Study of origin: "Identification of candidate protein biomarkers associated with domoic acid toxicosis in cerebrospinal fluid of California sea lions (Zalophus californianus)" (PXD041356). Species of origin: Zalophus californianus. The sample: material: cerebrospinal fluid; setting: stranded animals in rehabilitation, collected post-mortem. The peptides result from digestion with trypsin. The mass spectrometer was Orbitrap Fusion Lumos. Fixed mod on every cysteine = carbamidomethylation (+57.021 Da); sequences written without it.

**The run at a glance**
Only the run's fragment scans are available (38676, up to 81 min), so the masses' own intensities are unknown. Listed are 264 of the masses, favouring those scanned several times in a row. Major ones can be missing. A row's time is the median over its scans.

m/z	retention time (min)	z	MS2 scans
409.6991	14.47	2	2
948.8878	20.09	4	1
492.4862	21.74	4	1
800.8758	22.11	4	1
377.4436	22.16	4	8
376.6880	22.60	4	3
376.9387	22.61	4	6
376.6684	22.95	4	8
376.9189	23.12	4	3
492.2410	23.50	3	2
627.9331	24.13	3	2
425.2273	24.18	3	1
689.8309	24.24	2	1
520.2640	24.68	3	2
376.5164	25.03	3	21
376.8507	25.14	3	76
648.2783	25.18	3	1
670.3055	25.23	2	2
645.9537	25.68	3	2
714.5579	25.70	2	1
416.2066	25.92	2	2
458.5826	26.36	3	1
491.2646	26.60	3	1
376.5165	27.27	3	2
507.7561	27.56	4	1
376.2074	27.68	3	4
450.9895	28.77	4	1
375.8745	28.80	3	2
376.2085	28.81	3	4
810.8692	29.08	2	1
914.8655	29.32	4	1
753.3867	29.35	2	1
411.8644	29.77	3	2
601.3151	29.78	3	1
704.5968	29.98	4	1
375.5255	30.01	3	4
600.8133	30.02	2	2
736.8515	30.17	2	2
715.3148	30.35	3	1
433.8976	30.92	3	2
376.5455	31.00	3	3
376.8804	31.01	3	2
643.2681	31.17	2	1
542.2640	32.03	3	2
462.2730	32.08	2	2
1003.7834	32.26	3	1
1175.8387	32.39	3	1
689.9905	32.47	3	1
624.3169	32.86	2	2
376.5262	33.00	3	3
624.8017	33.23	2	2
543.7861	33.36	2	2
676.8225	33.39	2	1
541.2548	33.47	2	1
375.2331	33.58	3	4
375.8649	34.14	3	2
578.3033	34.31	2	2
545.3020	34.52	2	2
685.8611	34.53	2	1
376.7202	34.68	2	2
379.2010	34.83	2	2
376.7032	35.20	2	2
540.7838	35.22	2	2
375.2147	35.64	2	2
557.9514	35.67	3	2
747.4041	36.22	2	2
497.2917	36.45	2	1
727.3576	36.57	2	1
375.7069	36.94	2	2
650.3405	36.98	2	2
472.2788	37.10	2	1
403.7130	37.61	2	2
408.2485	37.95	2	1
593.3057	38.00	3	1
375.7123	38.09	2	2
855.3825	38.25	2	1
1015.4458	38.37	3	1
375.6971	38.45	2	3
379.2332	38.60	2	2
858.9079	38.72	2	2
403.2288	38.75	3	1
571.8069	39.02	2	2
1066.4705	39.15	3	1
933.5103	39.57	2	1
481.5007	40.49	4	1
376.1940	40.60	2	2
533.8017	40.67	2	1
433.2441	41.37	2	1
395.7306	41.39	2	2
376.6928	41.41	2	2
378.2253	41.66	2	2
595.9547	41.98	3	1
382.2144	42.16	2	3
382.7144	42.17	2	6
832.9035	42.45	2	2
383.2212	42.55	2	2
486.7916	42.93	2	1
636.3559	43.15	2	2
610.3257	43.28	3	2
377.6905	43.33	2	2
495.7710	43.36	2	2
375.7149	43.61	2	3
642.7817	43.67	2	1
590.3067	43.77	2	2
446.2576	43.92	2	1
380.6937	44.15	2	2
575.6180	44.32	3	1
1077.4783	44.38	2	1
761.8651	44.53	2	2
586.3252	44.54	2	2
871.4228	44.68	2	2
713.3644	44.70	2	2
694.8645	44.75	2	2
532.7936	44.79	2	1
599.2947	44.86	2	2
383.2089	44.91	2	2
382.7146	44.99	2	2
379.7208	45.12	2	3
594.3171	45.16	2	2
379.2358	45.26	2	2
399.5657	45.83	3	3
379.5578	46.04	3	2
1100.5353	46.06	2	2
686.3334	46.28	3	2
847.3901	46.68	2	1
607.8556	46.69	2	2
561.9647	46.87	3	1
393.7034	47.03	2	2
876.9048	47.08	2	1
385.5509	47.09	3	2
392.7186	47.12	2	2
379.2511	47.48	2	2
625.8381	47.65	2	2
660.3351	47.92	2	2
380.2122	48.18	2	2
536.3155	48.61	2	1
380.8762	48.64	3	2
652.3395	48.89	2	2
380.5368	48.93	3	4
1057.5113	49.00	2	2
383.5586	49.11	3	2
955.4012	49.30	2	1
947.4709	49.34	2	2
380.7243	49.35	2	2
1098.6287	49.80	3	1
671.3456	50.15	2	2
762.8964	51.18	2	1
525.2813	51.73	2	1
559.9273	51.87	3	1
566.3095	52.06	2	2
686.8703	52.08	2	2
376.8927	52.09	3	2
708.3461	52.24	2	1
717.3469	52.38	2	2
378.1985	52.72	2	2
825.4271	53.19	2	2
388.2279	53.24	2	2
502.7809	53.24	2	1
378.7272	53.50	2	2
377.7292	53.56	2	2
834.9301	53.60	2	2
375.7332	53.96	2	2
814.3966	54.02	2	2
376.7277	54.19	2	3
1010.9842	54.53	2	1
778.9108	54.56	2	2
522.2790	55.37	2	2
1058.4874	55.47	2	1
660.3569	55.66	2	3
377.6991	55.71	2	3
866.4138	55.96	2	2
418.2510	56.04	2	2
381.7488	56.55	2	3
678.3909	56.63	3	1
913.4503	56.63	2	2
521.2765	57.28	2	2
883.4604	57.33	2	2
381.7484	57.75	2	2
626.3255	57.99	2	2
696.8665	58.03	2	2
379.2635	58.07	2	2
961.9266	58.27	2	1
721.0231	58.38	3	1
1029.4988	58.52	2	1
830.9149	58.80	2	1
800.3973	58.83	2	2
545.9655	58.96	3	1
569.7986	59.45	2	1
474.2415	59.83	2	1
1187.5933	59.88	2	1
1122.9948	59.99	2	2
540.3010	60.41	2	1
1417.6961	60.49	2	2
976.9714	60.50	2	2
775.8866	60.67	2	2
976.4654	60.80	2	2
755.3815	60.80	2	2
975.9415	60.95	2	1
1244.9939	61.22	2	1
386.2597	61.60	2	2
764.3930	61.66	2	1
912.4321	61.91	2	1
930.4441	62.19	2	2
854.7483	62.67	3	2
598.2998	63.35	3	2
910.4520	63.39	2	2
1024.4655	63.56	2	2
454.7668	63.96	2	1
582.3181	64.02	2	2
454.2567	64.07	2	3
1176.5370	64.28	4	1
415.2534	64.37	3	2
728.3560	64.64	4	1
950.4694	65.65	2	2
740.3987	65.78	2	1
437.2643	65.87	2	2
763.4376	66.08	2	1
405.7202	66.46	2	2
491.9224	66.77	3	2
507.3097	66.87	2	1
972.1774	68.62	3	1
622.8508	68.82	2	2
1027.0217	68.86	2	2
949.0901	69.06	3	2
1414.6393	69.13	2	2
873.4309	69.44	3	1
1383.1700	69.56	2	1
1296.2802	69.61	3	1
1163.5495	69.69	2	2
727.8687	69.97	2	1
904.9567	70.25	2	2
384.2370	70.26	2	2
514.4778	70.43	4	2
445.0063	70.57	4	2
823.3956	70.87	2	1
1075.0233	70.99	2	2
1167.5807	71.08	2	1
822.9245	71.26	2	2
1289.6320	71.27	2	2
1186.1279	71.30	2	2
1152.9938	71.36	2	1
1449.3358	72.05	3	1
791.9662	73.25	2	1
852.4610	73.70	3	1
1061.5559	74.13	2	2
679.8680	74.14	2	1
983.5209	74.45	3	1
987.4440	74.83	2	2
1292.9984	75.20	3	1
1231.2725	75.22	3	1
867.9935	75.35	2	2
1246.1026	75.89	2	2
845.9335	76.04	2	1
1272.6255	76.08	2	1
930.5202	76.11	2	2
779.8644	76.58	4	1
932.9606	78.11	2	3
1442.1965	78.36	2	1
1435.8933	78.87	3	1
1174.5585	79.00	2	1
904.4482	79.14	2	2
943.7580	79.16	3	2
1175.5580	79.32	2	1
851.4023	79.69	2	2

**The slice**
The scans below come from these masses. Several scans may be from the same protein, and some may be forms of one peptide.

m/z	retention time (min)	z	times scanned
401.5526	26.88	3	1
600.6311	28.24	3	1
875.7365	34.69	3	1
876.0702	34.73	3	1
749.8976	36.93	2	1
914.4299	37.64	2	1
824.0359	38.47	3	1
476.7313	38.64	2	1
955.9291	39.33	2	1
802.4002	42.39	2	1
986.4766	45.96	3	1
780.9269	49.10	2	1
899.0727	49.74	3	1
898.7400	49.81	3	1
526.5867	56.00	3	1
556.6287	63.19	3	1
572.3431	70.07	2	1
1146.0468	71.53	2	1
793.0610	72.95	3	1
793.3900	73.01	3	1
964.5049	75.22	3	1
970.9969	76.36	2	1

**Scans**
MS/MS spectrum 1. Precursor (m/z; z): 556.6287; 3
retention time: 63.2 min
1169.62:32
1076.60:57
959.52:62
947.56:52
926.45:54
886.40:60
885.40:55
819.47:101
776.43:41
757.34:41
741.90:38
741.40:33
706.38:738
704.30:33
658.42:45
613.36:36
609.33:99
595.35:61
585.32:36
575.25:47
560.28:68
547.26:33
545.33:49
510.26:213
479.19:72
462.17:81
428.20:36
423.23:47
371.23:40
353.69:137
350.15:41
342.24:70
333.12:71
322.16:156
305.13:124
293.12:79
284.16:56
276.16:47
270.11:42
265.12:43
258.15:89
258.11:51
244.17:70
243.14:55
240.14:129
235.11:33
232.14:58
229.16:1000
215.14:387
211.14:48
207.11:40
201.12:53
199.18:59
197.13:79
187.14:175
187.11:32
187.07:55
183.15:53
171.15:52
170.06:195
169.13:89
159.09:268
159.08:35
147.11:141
Matches:
* WYEIEKIPVSFEK [high]
Protein: Apolipoprotein D (APOD, A0A6J2C8D7)
Fragment assignments:
- y1, 147.11
- imm. W, 159.09
- y2-H2O, 258.15
- y2, 276.16
- internal PVS, 284.16
- a2, 322.16
- b2, 350.15
- y6++, 353.69
- internal IEK, 371.23
- y3, 423.23
- b3, 479.19
- y4, 510.26
- internal PVSFE, 560.28
- y10++, 595.35
- y5, 609.33
- y6, 706.38
- y12++, 741.40
- y12++ iso1, 741.90
- y7, 819.47
- y8, 947.56
- y9, 1076.60

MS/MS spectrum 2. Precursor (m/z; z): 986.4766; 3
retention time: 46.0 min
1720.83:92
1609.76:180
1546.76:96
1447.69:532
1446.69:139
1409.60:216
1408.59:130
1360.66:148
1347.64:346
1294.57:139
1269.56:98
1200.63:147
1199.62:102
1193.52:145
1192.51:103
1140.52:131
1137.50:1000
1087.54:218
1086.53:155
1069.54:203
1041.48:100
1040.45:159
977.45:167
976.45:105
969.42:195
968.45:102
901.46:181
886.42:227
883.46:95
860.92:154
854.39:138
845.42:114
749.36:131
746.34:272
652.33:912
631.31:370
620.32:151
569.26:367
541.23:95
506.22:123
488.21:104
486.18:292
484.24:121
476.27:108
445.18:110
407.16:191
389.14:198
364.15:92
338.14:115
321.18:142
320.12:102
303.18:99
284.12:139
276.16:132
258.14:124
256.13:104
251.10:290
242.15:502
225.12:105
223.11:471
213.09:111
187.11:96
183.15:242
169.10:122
Matches:
* IQVSSEKEPAPDAGAEPIPADSDPAYSSK isolated at M+1 [fairly high]
Protein: Cell cycle and apoptosis regulator protein 2 isoform X1 (CCAR2, A0A6J2DB24)
Fragment assignments:
- internal PA, 169.10
- internal VS, 187.11
- internal PD, 213.09
- internal YS-CO, 223.11
- b2-NH3, 225.12
- b2, 242.15
- internal YS, 251.10
- internal EK, 258.14
- internal APD, 284.12
- internal YSS-H2O, 320.12
- y3, 321.18
- internal YSS, 338.14
- y4, 484.24
- internal PADSD, 486.18
- internal PAYSS, 506.22
- internal PDAGAE, 541.23
- y11++, 569.26
- y6, 652.33
- y8, 854.39
- b8-H2O, 883.46
- b8, 901.46
- y9, 969.42
- y10, 1040.45
- b10, 1069.54
- b22-H2O++, 1086.53
- y11, 1137.50
- y13, 1347.64
- b16, 1609.76

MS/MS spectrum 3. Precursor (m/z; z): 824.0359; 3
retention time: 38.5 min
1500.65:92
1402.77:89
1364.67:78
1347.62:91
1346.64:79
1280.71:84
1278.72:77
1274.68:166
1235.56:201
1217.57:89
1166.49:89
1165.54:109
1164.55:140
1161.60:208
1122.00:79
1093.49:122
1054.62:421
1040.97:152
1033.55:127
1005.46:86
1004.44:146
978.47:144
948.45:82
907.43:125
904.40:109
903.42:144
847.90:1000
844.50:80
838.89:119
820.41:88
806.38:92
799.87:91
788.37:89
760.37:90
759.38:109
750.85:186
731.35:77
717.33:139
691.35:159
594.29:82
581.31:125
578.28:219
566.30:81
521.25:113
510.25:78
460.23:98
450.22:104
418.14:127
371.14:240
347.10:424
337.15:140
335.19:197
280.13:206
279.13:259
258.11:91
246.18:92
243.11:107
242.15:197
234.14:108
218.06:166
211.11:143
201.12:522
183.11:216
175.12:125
Matches:
* EVCGEAEPPHQAADASELGADTSK isolated at M+1 [high]
Protein: Cell cycle and apoptosis regulator protein 2 isoform X1 (CCAR2, A0A6J2DB24)
Fragment assignments:
- a2, 201.12
- b2-H2O, 211.11
- internal CG, 218.06
- y2, 234.14
- internal LGA, 242.15
- internal GEA, 258.11
- y3, 335.19
- internal CGE, 347.10
- b3-H2O, 371.14
- internal CGEA, 418.14
- y4, 450.22
- internal PPHQ, 460.23
- y5, 521.25
- y6, 578.28
- y7, 691.35
- y15++, 750.85
- y8, 820.41
- y17-H2O++, 838.89
- y17++, 847.90
- y18-H2O++, 903.42
- y9, 907.43
- y10, 978.47
- y21++, 1040.97
- y11, 1093.49
- y12, 1164.55
- y13-H2O, 1217.57
- y13, 1235.56

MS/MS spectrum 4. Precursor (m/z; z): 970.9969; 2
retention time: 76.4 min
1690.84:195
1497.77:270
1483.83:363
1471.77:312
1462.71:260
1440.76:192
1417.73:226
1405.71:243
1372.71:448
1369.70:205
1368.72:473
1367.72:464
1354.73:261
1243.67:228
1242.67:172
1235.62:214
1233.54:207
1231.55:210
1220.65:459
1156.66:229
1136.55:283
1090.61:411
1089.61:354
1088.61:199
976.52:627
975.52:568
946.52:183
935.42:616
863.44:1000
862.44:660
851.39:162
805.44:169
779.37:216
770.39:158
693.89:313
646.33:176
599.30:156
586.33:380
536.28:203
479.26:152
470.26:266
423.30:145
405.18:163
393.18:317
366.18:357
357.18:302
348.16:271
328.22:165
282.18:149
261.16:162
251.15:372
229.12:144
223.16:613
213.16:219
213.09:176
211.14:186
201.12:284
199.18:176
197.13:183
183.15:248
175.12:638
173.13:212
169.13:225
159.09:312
Matches:
* HIDLGPSMLGDVLSIMDK [fairly high]
Protein: Cdc42 effector protein 4 (CDC42EP4, A0A6J2AYU6)
Fragment assignments:
- a2, 223.16
- b2, 251.15
- b3-H2O, 348.16
- b3, 366.18
- y3, 393.18
- b4, 479.26
- b5, 536.28
- y12-NH3++, 646.33
- y7, 805.44
- b8, 851.39
- b11, 1136.55
- b12, 1235.62
- y13, 1405.71
- b14-H2O, 1417.73
- y14, 1462.71
- y16, 1690.84

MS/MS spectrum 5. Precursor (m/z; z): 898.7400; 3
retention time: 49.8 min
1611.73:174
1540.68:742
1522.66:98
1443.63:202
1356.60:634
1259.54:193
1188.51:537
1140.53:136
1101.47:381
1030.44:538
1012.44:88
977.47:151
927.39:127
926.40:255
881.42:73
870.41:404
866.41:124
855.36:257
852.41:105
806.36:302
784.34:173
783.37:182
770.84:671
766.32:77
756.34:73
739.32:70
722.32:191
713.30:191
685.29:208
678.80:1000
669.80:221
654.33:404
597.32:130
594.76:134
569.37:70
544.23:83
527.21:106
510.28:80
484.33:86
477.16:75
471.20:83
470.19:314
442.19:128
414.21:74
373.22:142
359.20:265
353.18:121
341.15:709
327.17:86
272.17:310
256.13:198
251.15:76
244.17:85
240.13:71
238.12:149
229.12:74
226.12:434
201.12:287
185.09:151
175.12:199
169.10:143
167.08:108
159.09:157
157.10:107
Matches:
* DLPQDEGWAAAPSPASACSEGSHTPR [high]
Protein: Cdc42 effector protein 4 (CDC42EP4, A0A6J2AYU6)
Fragment assignments:
- internal PS-CO, 157.10
- imm. W, 159.09
- internal PS-H2O, 167.08
- internal AP, 169.10
- y1, 175.12
- internal PS, 185.09
- a2, 201.12
- internal PQ, 226.12
- b2, 229.12
- internal APS-H2O, 238.12
- internal AAP, 240.13
- internal APS, 256.13
- y2, 272.17
- internal AAPS, 327.17
- internal PQD, 341.15
- internal APSP, 353.18
- y3, 373.22
- internal PQDE, 470.19
- y4, 510.28
- internal PQDEG, 527.21
- y11++, 594.76
- y5, 597.32
- y6, 654.33
- y13-H2O++, 669.80
- y13++, 678.80
- y14++, 722.32
- y15++, 770.84
- y7, 783.37
- y16++, 806.36
- y8, 870.41
- b9, 1012.44
- y9, 1030.44
- y10, 1101.47
- y11, 1188.51
- y12, 1259.54
- y13, 1356.60
- y14, 1443.63
- y15-H2O, 1522.66
- y15, 1540.68
- y16, 1611.73

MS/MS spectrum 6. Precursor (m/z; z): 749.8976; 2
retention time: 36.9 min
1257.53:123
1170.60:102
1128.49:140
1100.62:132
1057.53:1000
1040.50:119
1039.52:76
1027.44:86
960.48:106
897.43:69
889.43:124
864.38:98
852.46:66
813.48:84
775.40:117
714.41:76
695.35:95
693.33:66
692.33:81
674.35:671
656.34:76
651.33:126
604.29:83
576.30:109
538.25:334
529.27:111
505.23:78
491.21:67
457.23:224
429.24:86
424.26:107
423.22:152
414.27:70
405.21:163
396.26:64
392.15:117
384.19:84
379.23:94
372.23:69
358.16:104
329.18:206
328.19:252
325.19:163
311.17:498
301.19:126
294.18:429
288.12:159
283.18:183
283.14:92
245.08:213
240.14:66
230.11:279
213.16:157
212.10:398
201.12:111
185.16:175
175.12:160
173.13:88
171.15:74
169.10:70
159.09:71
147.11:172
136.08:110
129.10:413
Matches:
* GATVLPANTPGTAGSGK [high]
Protein: Oxysterol-binding protein (LOC113914489, A0A6J2BWY5)
Fragment assignments:
- y1-H2O, 129.10
- y1, 147.11
- b3-H2O, 212.10
- b3, 230.11
- internal PAN, 283.14
- a4, 301.19
- b4-H2O, 311.17
- b4, 329.18
- internal PANT, 384.19
- b5-H2O, 424.26
- y12++, 529.27
- y8-H2O, 656.34
- y8, 674.35
- y9, 775.40
- y10, 889.43
- y11, 960.48
- y12-H2O, 1039.52
- y12-NH3, 1040.50
- y12, 1057.53
- y13, 1170.60

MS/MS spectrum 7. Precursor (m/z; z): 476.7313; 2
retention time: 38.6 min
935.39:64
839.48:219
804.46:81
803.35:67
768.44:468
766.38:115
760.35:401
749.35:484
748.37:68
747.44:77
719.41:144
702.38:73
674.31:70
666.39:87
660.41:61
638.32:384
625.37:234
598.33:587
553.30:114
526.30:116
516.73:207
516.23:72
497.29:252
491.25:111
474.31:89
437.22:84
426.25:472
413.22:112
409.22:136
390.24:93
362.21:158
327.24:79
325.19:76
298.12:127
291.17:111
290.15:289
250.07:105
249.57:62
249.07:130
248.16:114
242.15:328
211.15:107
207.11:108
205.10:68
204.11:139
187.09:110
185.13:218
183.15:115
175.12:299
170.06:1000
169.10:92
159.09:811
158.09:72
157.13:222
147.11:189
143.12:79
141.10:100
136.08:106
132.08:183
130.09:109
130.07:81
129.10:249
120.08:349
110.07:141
Matches:
* WQFENTK [high]
Protein: NADH-ubiquinone oxidoreductase chain 2 (ND2, Q534B4)
Fragment assignments:
- imm. F, 120.08
- y1-H2O, 129.10
- y1-NH3, 130.09
- y1, 147.11
- imm. W, 159.09
- y2, 248.16
- b2-NH3, 298.12
- y3, 362.21
- y4, 491.25
- y5, 638.32
- y6-H2O, 748.37
- y6-NH3, 749.35
- y6, 766.38

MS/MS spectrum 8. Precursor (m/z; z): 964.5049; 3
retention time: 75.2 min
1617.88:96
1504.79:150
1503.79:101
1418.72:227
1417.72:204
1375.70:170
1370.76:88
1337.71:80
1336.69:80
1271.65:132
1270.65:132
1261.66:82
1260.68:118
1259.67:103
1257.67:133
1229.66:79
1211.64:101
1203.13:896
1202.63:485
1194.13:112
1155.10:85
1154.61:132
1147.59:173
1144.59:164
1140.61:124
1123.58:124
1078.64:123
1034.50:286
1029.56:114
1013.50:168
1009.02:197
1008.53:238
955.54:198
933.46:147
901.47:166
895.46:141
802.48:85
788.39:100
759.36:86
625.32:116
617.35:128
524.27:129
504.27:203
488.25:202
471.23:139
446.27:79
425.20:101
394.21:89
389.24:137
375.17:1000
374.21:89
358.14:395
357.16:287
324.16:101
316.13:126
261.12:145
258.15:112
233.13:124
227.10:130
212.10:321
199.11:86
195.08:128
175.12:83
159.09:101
Matches:
* NPYLPPETVTYLKDILTSNDIDIEK [high]
Protein: Apolipoprotein D (APOD, A0A6J2C8D7)
Fragment assignments:
- b2-NH3, 195.08
- internal PE-CO, 199.11
- b2, 212.10
- internal PE, 227.10
- internal PY-CO, 233.13
- y2-H2O, 258.15
- internal PY, 261.12
- internal PPE, 324.16
- b3-H2O, 357.16
- b3-NH3, 358.14
- internal PYL, 374.21
- b3, 375.17
- y3, 389.24
- internal PPET, 425.20
- b4-NH3, 471.23
- b4, 488.25
- y4, 504.27
- internal PPETV, 524.27
- y5, 617.35
- internal PPETVT, 625.32
- y8, 933.46
- y9, 1034.50
- y10, 1147.59
- y21-NH3++, 1194.13
- y21++, 1202.63
- y21++ iso1, 1203.13
- y11, 1260.68
- y12, 1375.70
- y13, 1503.79
- y13 iso1, 1504.79

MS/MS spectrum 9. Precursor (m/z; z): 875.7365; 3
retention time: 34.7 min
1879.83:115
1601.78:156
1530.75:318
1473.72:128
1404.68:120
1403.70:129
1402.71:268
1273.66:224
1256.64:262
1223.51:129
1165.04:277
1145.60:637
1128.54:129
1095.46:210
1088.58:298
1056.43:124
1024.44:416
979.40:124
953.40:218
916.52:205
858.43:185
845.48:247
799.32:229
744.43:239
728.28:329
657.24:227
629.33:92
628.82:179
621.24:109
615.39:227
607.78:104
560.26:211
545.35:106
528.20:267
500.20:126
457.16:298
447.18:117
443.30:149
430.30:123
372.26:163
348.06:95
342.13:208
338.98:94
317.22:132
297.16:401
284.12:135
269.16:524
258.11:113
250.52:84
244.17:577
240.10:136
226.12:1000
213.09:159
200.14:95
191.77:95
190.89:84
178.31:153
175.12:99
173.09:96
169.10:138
Matches:
* AGPAPDEDAEAAGAEQGGDATEATAKPK [high]
Protein: Opioid growth factor receptor-like protein 1 isoform X1 (OGFRL1, A0A6J2DPY6)
Fragment assignments:
- internal PA, 169.10
- internal AK, 200.14
- internal PD, 213.09
- b3, 226.12
- internal EQ-H2O, 240.10
- y2, 244.17
- internal EQ, 258.11
- a4, 269.16
- internal APD, 284.12
- b4, 297.16
- internal PDE, 342.13
- y3, 372.26
- y4, 443.30
- internal PDED, 457.16
- internal PDEDA, 528.20
- y6, 615.39
- y13-NH3++, 628.82
- internal PDEDAE, 657.24
- y7, 744.43
- y8, 845.48
- y9, 916.52
- b10, 953.40
- b11, 1024.44
- y11, 1088.58
- b12, 1095.46
- y12-NH3, 1128.54
- y12, 1145.60
- y24++, 1165.04
- b14, 1223.51
- y13-NH3, 1256.64
- y13, 1273.66
- y14, 1402.71
- y15, 1473.72
- y16, 1530.75
- y17, 1601.78

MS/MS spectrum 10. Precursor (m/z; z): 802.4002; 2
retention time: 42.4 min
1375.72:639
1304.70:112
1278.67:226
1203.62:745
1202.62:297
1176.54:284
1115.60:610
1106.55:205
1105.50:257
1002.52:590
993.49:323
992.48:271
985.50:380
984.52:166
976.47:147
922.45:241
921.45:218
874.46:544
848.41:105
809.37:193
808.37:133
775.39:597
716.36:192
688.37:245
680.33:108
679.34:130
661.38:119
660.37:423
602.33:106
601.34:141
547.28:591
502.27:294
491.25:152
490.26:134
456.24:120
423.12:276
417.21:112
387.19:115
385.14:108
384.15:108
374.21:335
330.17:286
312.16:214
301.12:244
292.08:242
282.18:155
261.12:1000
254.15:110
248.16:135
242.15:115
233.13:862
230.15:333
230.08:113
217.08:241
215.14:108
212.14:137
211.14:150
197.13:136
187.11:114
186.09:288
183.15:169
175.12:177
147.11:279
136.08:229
Matches:
* ANDTPLALESTNTEK [fairly high]
Protein: E3 ubiquitin-protein ligase HUWE1 (HUWE1, A0A6J2EAX9)
Fragment assignments:
- y1, 147.11
- b2, 186.09
- b3, 301.12
- b4-H2O, 384.15
- y7, 808.37
- y8, 921.45
- y8 iso1, 922.45
- y9, 992.48
- y9 iso1, 993.49
- y11, 1202.62
Likely also present: TKPYIQVDIGGGQTK (2+, m/z 802.94): b2 230.15, y2 248.16, b4 490.26, y6 547.28, y7 660.37, y8 775.39, y9 874.46, y10 1002.52, b10 1115.60, y12 1278.67, y13 1375.72

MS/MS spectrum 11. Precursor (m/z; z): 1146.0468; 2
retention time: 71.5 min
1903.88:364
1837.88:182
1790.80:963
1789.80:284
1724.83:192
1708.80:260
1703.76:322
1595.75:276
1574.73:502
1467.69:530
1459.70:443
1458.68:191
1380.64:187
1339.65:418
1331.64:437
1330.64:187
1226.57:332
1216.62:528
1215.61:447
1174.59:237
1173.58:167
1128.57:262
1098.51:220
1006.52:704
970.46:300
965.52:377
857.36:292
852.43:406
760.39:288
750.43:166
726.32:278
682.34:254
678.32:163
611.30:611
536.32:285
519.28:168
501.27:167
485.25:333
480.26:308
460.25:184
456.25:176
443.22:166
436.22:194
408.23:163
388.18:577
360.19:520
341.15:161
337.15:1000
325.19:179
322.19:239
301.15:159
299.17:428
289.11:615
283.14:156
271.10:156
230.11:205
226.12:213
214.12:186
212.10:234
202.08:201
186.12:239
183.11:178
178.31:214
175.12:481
Matches:
* EPQVNQQQLQQLMDMGFTR [fairly high]
Protein: E3 ubiquitin-protein ligase HUWE1 (HUWE1, A0A6J2EAX9)
Fragment assignments:
- y1, 175.12
- internal PQV, 325.19
- b3-H2O, 337.15
- b4-H2O, 436.22
- y4, 480.26
- y5, 611.30
- b6-H2O, 678.32
- y6, 726.32
- y7, 857.36
- y8, 970.46
- y9, 1098.51
- y10, 1226.57
- y11, 1339.65
- y13, 1595.75
- y15, 1837.88

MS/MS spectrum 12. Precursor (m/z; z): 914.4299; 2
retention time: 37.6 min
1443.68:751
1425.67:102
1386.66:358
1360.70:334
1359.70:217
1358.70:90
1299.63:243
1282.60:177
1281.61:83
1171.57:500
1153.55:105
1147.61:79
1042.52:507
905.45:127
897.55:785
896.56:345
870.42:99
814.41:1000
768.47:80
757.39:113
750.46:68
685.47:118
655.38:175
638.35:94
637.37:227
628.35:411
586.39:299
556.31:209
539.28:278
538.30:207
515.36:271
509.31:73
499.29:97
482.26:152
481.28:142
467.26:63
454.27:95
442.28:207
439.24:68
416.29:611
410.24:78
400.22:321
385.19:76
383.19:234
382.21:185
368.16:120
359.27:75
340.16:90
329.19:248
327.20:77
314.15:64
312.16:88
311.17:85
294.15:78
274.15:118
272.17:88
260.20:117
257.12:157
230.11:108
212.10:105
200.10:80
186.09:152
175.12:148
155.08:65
Matches:
* AGAGQGSQEEVGEGELGPR [high]
Protein: Cdc42 effector protein 4 (CDC42EP4, A0A6J2AYU6)
Fragment assignments:
- internal GP, 155.08
- y1, 175.12
- internal GQ, 186.09
- b3, 200.10
- b4, 257.12
- y2, 272.17
- internal GAGQ, 314.15
- y3, 329.19
- b5-NH3, 368.16
- b5, 385.19
- y4, 442.28
- y6, 628.35
- y7, 757.39
- y8, 814.41
- y10, 1042.52
- y11-H2O, 1153.55
- y11, 1171.57
- y12-H2O, 1281.61
- y12-NH3, 1282.60
- y12, 1299.63
- y13, 1386.66
- y14-H2O, 1425.67
- y14, 1443.68

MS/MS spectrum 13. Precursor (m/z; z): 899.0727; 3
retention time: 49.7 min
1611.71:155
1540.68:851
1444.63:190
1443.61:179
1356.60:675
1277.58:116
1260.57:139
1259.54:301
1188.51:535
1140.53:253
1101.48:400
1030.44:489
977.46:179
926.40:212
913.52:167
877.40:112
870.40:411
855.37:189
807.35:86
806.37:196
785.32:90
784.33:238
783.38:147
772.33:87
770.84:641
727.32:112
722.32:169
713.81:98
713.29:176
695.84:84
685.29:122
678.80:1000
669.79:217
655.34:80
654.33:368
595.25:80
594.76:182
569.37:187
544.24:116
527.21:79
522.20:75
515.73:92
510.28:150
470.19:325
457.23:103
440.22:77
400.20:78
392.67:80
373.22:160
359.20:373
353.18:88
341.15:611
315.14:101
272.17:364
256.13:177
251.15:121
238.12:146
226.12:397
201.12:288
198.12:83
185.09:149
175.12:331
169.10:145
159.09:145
Matches:
* DLPQDEGWAAAPSPASACSEGSHTPR isolated at M+1 [high]
Protein: Cdc42 effector protein 4 (CDC42EP4, A0A6J2AYU6)
Fragment assignments:
- imm. W, 159.09
- internal AP, 169.10
- y1, 175.12
- internal PS, 185.09
- internal PQ-CO, 198.12
- a2, 201.12
- internal PQ, 226.12
- internal APS-H2O, 238.12
- internal APS, 256.13
- y2, 272.17
- internal GWA, 315.14
- internal PQD, 341.15
- internal APSP, 353.18
- y3, 373.22
- internal WAAA, 400.20
- internal PSPAS, 440.22
- internal PQDE, 470.19
- y4, 510.28
- y9++, 515.73
- internal PQDEG, 527.21
- y11++, 594.76
- y6, 654.33
- y13-H2O++, 669.79
- y13++, 678.80
- y14-NH3++, 713.81
- y14++, 722.32
- y15++, 770.84
- y7, 783.38
- y16++, 806.37
- y8, 870.40
- y18++, 877.40
- y9, 1030.44
- y10, 1101.48
- y11, 1188.51
- y12, 1259.54
- y13, 1356.60
- y14, 1443.61
- y15, 1540.68
- y16, 1611.71

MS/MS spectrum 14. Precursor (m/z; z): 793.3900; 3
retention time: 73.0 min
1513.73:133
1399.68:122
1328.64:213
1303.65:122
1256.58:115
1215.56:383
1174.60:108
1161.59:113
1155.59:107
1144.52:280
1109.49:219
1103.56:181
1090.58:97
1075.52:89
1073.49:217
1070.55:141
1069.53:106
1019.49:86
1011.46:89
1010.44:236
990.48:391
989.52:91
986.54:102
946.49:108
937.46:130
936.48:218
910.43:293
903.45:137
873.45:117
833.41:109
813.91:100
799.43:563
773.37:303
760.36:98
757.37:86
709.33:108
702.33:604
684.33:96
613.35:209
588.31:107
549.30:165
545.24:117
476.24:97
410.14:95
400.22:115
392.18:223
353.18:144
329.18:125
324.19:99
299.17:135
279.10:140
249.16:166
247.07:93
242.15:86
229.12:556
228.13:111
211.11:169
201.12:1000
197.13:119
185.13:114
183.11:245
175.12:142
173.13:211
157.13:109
Matches:
* EVIYDMLNALAAYHAPEEAEK isolated at M+1 [high]
Protein: E3 ubiquitin-protein ligase HUWE1 (HUWE1, A0A6J2EAX9)
Fragment assignments:
- internal AL-CO, 157.13
- internal AL, 185.13
- a2, 201.12
- b2-H2O, 211.11
- internal LN, 228.13
- b2, 229.12
- internal DM, 247.07
- internal YD, 279.10
- internal LNA, 299.17
- b3-H2O, 324.19
- y3-H2O, 329.18
- internal IYD, 392.18
- internal YDM, 410.14
- y4, 476.24
- y6-H2O, 684.33
- y6, 702.33
- y14++, 757.37
- y7, 773.37
- y15++, 813.91
- y8, 910.43
- y9, 1073.49
- y10, 1144.52
- y11, 1215.56
- y12, 1328.64
- y13, 1399.68
- y14, 1513.73

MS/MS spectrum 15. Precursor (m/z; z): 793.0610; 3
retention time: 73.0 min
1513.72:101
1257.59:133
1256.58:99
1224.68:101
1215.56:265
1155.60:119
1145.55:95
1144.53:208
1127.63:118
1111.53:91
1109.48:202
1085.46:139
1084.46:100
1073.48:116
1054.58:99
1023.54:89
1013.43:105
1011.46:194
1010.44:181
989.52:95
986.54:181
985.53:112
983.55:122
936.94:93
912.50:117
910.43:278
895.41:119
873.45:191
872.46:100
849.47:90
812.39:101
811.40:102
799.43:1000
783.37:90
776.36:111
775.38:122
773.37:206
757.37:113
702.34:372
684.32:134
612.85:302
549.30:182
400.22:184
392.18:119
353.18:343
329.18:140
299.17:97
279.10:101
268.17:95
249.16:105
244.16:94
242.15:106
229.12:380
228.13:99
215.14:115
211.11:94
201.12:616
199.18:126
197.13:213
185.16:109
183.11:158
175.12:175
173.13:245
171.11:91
Matches:
* EVIYDMLNALAAYHAPEEAEK [fairly high]
Protein: E3 ubiquitin-protein ligase HUWE1 (HUWE1, A0A6J2EAX9)
Fragment assignments:
- a2, 201.12
- b2-H2O, 211.11
- b2, 229.12
- internal LNA, 299.17
- y3-H2O, 329.18
- internal IYD, 392.18
- y6-H2O, 684.32
- y14++, 757.37
- y7, 773.37
- y8, 910.43
- y17++, 936.94
- y9, 1073.48
- y10, 1144.53
- b10-NH3, 1145.55
- y11, 1215.56
- y14, 1513.72

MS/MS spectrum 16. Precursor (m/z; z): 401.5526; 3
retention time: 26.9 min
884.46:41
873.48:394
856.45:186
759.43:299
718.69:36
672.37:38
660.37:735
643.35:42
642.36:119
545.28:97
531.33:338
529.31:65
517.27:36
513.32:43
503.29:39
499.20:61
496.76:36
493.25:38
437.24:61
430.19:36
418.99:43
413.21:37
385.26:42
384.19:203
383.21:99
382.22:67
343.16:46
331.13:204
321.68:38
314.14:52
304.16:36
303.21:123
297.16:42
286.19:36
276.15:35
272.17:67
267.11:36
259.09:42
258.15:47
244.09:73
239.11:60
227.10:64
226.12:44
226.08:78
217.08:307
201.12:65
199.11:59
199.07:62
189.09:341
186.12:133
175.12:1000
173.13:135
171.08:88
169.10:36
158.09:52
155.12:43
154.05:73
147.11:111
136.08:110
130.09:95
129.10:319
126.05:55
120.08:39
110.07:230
Matches:
* ISENVEEVKR [high]
Protein: Syntaxin-1A (STX1A, A0A6J2EUR0)
Fragment assignments:
- y1-NH3, 158.09
- a2, 173.13
- y1, 175.12
- internal SE-CO, 189.09
- internal SE-H2O, 199.07
- b2, 201.12
- internal SE, 217.08
- internal EN-H2O, 226.08
- internal EN, 244.09
- internal EE, 259.09
- y2-NH3, 286.19
- y2, 303.21
- y5-H2O++, 321.68
- internal SEN, 331.13
- internal ENV, 343.16
- y3-NH3, 385.26
- internal SENV, 430.19
- y7++, 437.24
- y8-NH3++, 493.25
- y4-H2O, 513.32
- y4, 531.33
- y9++, 545.28
- y5-H2O, 642.36
- y5, 660.37
- y6, 759.43
- y7-NH3, 856.45
- y7, 873.48

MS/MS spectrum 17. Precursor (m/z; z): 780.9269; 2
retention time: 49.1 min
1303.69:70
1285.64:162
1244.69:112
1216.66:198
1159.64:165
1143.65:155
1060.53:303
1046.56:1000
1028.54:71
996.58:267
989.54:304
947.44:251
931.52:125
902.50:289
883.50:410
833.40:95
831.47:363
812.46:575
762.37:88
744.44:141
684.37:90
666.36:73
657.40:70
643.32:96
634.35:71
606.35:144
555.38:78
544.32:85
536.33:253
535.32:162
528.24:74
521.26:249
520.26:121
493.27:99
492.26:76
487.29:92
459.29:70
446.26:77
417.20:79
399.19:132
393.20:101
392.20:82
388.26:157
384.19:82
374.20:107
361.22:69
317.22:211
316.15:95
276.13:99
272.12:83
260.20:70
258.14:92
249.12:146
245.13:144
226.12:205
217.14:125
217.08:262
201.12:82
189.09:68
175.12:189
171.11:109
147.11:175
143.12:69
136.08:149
Matches:
* LGSSGLGSASSIQAAVR [high]
Protein: E3 ubiquitin-protein ligase HUWE1 (HUWE1, A0A6J2EAX9)
Fragment assignments:
- a2, 143.12
- b2, 171.11
- y1, 175.12
- b3, 258.14
- b5-H2O, 384.19
- y5, 544.32
- y6, 657.40
- y7, 744.44
- y8, 831.47
- y9, 902.50
- y10, 989.54
- y11-H2O, 1028.54
- y11, 1046.56
- y12, 1159.64
- y13, 1216.66
- y14, 1303.69

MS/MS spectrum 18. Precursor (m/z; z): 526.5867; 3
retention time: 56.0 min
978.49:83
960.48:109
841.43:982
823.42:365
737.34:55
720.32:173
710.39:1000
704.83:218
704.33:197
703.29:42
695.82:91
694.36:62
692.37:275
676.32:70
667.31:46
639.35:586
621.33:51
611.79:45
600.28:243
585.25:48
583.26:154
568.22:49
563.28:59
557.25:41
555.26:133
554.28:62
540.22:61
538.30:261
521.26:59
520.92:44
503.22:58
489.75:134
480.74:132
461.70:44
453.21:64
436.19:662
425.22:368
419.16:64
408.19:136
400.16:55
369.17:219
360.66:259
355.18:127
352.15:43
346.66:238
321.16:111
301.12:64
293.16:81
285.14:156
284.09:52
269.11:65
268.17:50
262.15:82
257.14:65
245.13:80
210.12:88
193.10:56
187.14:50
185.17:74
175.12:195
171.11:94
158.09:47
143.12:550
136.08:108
Matches: unknown

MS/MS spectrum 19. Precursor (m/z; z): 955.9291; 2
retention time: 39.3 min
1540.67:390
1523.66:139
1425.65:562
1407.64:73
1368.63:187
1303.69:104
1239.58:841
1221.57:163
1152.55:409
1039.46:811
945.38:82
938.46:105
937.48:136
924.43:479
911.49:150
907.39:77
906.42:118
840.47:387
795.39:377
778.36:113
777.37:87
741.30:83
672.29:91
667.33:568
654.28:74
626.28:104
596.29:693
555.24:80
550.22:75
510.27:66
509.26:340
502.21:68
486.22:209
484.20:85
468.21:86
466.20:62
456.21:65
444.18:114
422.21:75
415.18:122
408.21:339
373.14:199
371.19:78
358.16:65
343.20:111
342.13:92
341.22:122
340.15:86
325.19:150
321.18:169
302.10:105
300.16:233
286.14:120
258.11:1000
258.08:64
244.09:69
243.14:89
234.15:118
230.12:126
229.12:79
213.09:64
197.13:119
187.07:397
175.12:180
Matches:
* AGELDGESLDEQASTSSSK [high]
Protein: Cdc42 effector protein 4 (CDC42EP4, A0A6J2AYU6)
Fragment assignments:
- internal GE, 187.07
- internal LD, 229.12
- a3, 230.12
- y2, 234.15
- internal EL, 243.14
- b3, 258.11
- internal LDG, 286.14
- internal GEL, 300.16
- internal DGE, 302.10
- y3, 321.18
- a4, 343.20
- internal ELD, 358.16
- b4, 371.19
- internal DEQ, 373.14
- y4, 408.21
- internal GELD, 415.18
- internal DEQA, 444.18
- b5-H2O, 468.21
- b5, 486.22
- y5, 509.26
- y6, 596.29
- b7-H2O, 654.28
- y7, 667.33
- b7, 672.29
- b8-H2O, 741.30
- y8-H2O, 777.37
- y8-NH3, 778.36
- y8, 795.39
- y9-H2O, 906.42
- y9-NH3, 907.39
- y9, 924.43
- y10, 1039.46
- y11, 1152.55
- y12-H2O, 1221.57
- y12, 1239.58
- y13, 1368.63
- y14-H2O, 1407.64
- y14, 1425.65
- y15-NH3, 1523.66
- y15, 1540.67

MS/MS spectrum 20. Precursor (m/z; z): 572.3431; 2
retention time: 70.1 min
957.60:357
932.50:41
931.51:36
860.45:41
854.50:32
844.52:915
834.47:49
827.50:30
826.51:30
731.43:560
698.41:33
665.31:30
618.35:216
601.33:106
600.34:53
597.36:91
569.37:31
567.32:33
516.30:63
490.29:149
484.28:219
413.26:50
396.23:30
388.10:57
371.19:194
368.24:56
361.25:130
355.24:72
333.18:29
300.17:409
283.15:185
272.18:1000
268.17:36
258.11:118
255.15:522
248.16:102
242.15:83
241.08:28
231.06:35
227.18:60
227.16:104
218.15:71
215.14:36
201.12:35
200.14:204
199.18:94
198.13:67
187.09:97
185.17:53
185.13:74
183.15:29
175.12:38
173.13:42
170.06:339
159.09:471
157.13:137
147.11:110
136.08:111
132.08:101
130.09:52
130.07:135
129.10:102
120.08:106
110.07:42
Matches:
* WLIIQELTK [high]
Protein: NADH-ubiquinone oxidoreductase chain 2 (ND2, Q534B4)
Fragment assignments:
- y1-H2O, 129.10
- y1-NH3, 130.09
- y1, 147.11
- imm. W, 159.09
- internal LI-CO, 199.18
- internal LT, 215.14
- internal LI, 227.18
- internal IQ, 242.15
- y2, 248.16
- internal QE, 258.11
- a2, 272.18
- b2, 300.17
- internal IIQ, 355.24
- y3, 361.25
- internal IQE, 371.19
- b3, 413.26
- internal IIQE, 484.28
- y4, 490.29
- y5-H2O, 600.34
- y5-NH3, 601.33
- y5, 618.35
- y6, 731.43
- y7-H2O, 826.51
- y7-NH3, 827.50
- y7, 844.52
- y8, 957.60

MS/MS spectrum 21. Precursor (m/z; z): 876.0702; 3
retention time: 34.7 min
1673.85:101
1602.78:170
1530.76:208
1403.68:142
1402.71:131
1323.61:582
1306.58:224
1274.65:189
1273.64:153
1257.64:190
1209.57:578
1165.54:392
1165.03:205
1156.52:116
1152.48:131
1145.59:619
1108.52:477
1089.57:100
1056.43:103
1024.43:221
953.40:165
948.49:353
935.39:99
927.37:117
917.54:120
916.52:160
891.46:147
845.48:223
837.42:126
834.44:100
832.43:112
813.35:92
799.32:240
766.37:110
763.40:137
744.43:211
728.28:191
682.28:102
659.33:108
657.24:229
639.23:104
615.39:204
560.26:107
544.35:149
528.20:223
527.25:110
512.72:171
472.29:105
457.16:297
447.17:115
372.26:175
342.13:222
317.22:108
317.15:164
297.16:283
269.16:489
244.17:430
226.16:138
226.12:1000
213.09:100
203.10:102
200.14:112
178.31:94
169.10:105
Matches:
* AGPAPDEDAEAAGAEQGGDATEATAKPK isolated at M+1 [medium]
* AGPAPDEDAEAAGAEQ[+0.9840]GGDATEATAKPK [very low]
The 1 Da shift has two readings: isotope or deamidation.
Protein: Opioid growth factor receptor-like protein 1 isoform X1 (OGFRL1, A0A6J2DPY6)
Fragment assignments, assuming the first:
- b3, 226.12
- y2-H2O, 226.16
- y2, 244.17
- a4, 269.16
- b4, 297.16
- internal PDE, 342.13
- y3, 372.26
- internal PDED, 457.16
- internal PDEDA, 528.20
- y5, 544.35
- y6, 615.39
- internal PDEDAE, 657.24
- y7, 744.43
- y8, 845.48
- y9, 916.52
- b10-H2O, 935.39
- b10, 953.40
- b11, 1024.43
- y12, 1145.59
- b13, 1152.48
- y24-NH3++, 1156.52
- y24++, 1165.03
- y24++ iso1, 1165.54
- y13, 1273.64
- y13 iso1, 1274.65
- y16, 1530.76

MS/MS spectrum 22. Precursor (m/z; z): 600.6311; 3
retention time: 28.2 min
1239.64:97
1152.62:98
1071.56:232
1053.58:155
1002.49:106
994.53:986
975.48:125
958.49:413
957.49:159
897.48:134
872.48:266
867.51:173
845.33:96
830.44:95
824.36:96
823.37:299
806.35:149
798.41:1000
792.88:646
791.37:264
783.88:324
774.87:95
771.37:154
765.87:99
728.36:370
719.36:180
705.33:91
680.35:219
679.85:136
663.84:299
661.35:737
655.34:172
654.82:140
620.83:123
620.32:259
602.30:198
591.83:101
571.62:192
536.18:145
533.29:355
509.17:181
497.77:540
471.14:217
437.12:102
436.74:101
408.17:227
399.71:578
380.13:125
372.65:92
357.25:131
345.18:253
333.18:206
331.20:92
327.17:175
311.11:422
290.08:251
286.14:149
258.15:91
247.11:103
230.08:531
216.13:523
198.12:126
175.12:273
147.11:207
Matches:
* SKEESSGTPVHQMNLR [high]
Protein: Fermitin family homolog 2 isoform X1 (FERMT2, A0A6J2B8T7)
Fragment assignments:
- y1, 175.12
- b2-H2O, 198.12
- b2, 216.13
- internal KE, 258.15
- b3-H2O, 327.17
- b3, 345.18
- y6++, 399.71
- y8++, 497.77
- y4, 533.29
- y15+++, 571.62
- y11++, 620.32
- y12-H2O++, 654.82
- y5, 661.35
- y12++, 663.84
- y13-H2O++, 719.36
- y13++, 728.36
- y14-H2O++, 783.88
- y14++, 792.88
- y6, 798.41
- b8, 806.35
- y7, 897.48
- y8, 994.53
- b10, 1002.49
- y11, 1239.64

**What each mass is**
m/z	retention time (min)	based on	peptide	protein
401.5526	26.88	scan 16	ISENVEEVKR	STX1A
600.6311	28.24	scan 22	SKEESSGTPVHQMNLR	FERMT2
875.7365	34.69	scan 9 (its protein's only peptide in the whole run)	AGPAPDEDAEAAGAEQGGDATEATAKPK	OGFRL1 (rests on one peptide)
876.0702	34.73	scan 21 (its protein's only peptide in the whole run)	AGPAPDEDAEAAGAEQGGDATEATAKPK isolated at M+1 (uncertain)	OGFRL1 (rests on one peptide)
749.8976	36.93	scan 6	GATVLPANTPGTAGSGK	Oxysterol-binding protein (A0A6J2BWY5)
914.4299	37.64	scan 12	AGAGQGSQEEVGEGELGPR	CDC42EP4
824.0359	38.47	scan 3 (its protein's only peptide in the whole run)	EVCGEAEPPHQAADASELGADTSK isolated at M+1	CCAR2 (rests on one peptide)
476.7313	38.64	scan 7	WQFENTK	ND2
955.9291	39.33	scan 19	AGELDGESLDEQASTSSSK	CDC42EP4
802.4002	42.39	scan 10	ANDTPLALESTNTEK	HUWE1
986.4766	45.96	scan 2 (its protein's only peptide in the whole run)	IQVSSEKEPAPDAGAEPIPADSDPAYSSK isolated at M+1	CCAR2 (rests on one peptide)
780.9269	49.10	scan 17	LGSSGLGSASSIQAAVR	HUWE1
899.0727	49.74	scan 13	DLPQDEGWAAAPSPASACSEGSHTPR isolated at M+1	CDC42EP4
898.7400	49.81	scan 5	DLPQDEGWAAAPSPASACSEGSHTPR	CDC42EP4
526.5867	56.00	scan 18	unknown	-
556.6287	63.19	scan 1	WYEIEKIPVSFEK	APOD
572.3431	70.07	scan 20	WLIIQELTK	ND2
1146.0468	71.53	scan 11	EPQVNQQQLQQLMDMGFTR	HUWE1
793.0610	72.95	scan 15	EVIYDMLNALAAYHAPEEAEK	HUWE1
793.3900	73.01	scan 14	EVIYDMLNALAAYHAPEEAEK isolated at M+1	HUWE1
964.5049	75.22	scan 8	NPYLPPETVTYLKDILTSNDIDIEK	APOD
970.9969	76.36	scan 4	HIDLGPSMLGDVLSIMDK	CDC42EP4

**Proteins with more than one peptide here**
- Scans 1 and 8: 2 peptides of Apolipoprotein D (APOD, A0A6J2C8D7). These scans cover residues 45-57 and 151-175 of its 188 residues.
- Scans 2 and 3: 2 peptides of Cell cycle and apoptosis regulator protein 2 isoform X1 (CCAR2, A0A6J2DB24). These scans cover residues 281-309 and 456-479 of its 918 residues.
- Scans 4, 5, 12, 13 and 19: 4 peptides of Cdc42 effector protein 4 (CDC42EP4, A0A6J2AYU6). These scans cover residues 57-75, 147-165, 210-227 and 281-306 of its 357 residues.
- Scans 7 and 20: 2 peptides of NADH-ubiquinone oxidoreductase chain 2 (ND2, Q534B4). These scans cover residues 264-272 and 315-321 of its 347 residues.
- Scans 10, 11, 14, 15 and 17: 4 peptides of E3 ubiquitin-protein ligase HUWE1 (HUWE1, A0A6J2EAX9). These scans cover residues 1366-1384, 1771-1785, 1996-2016 and 3803-3819 of its 4425 residues.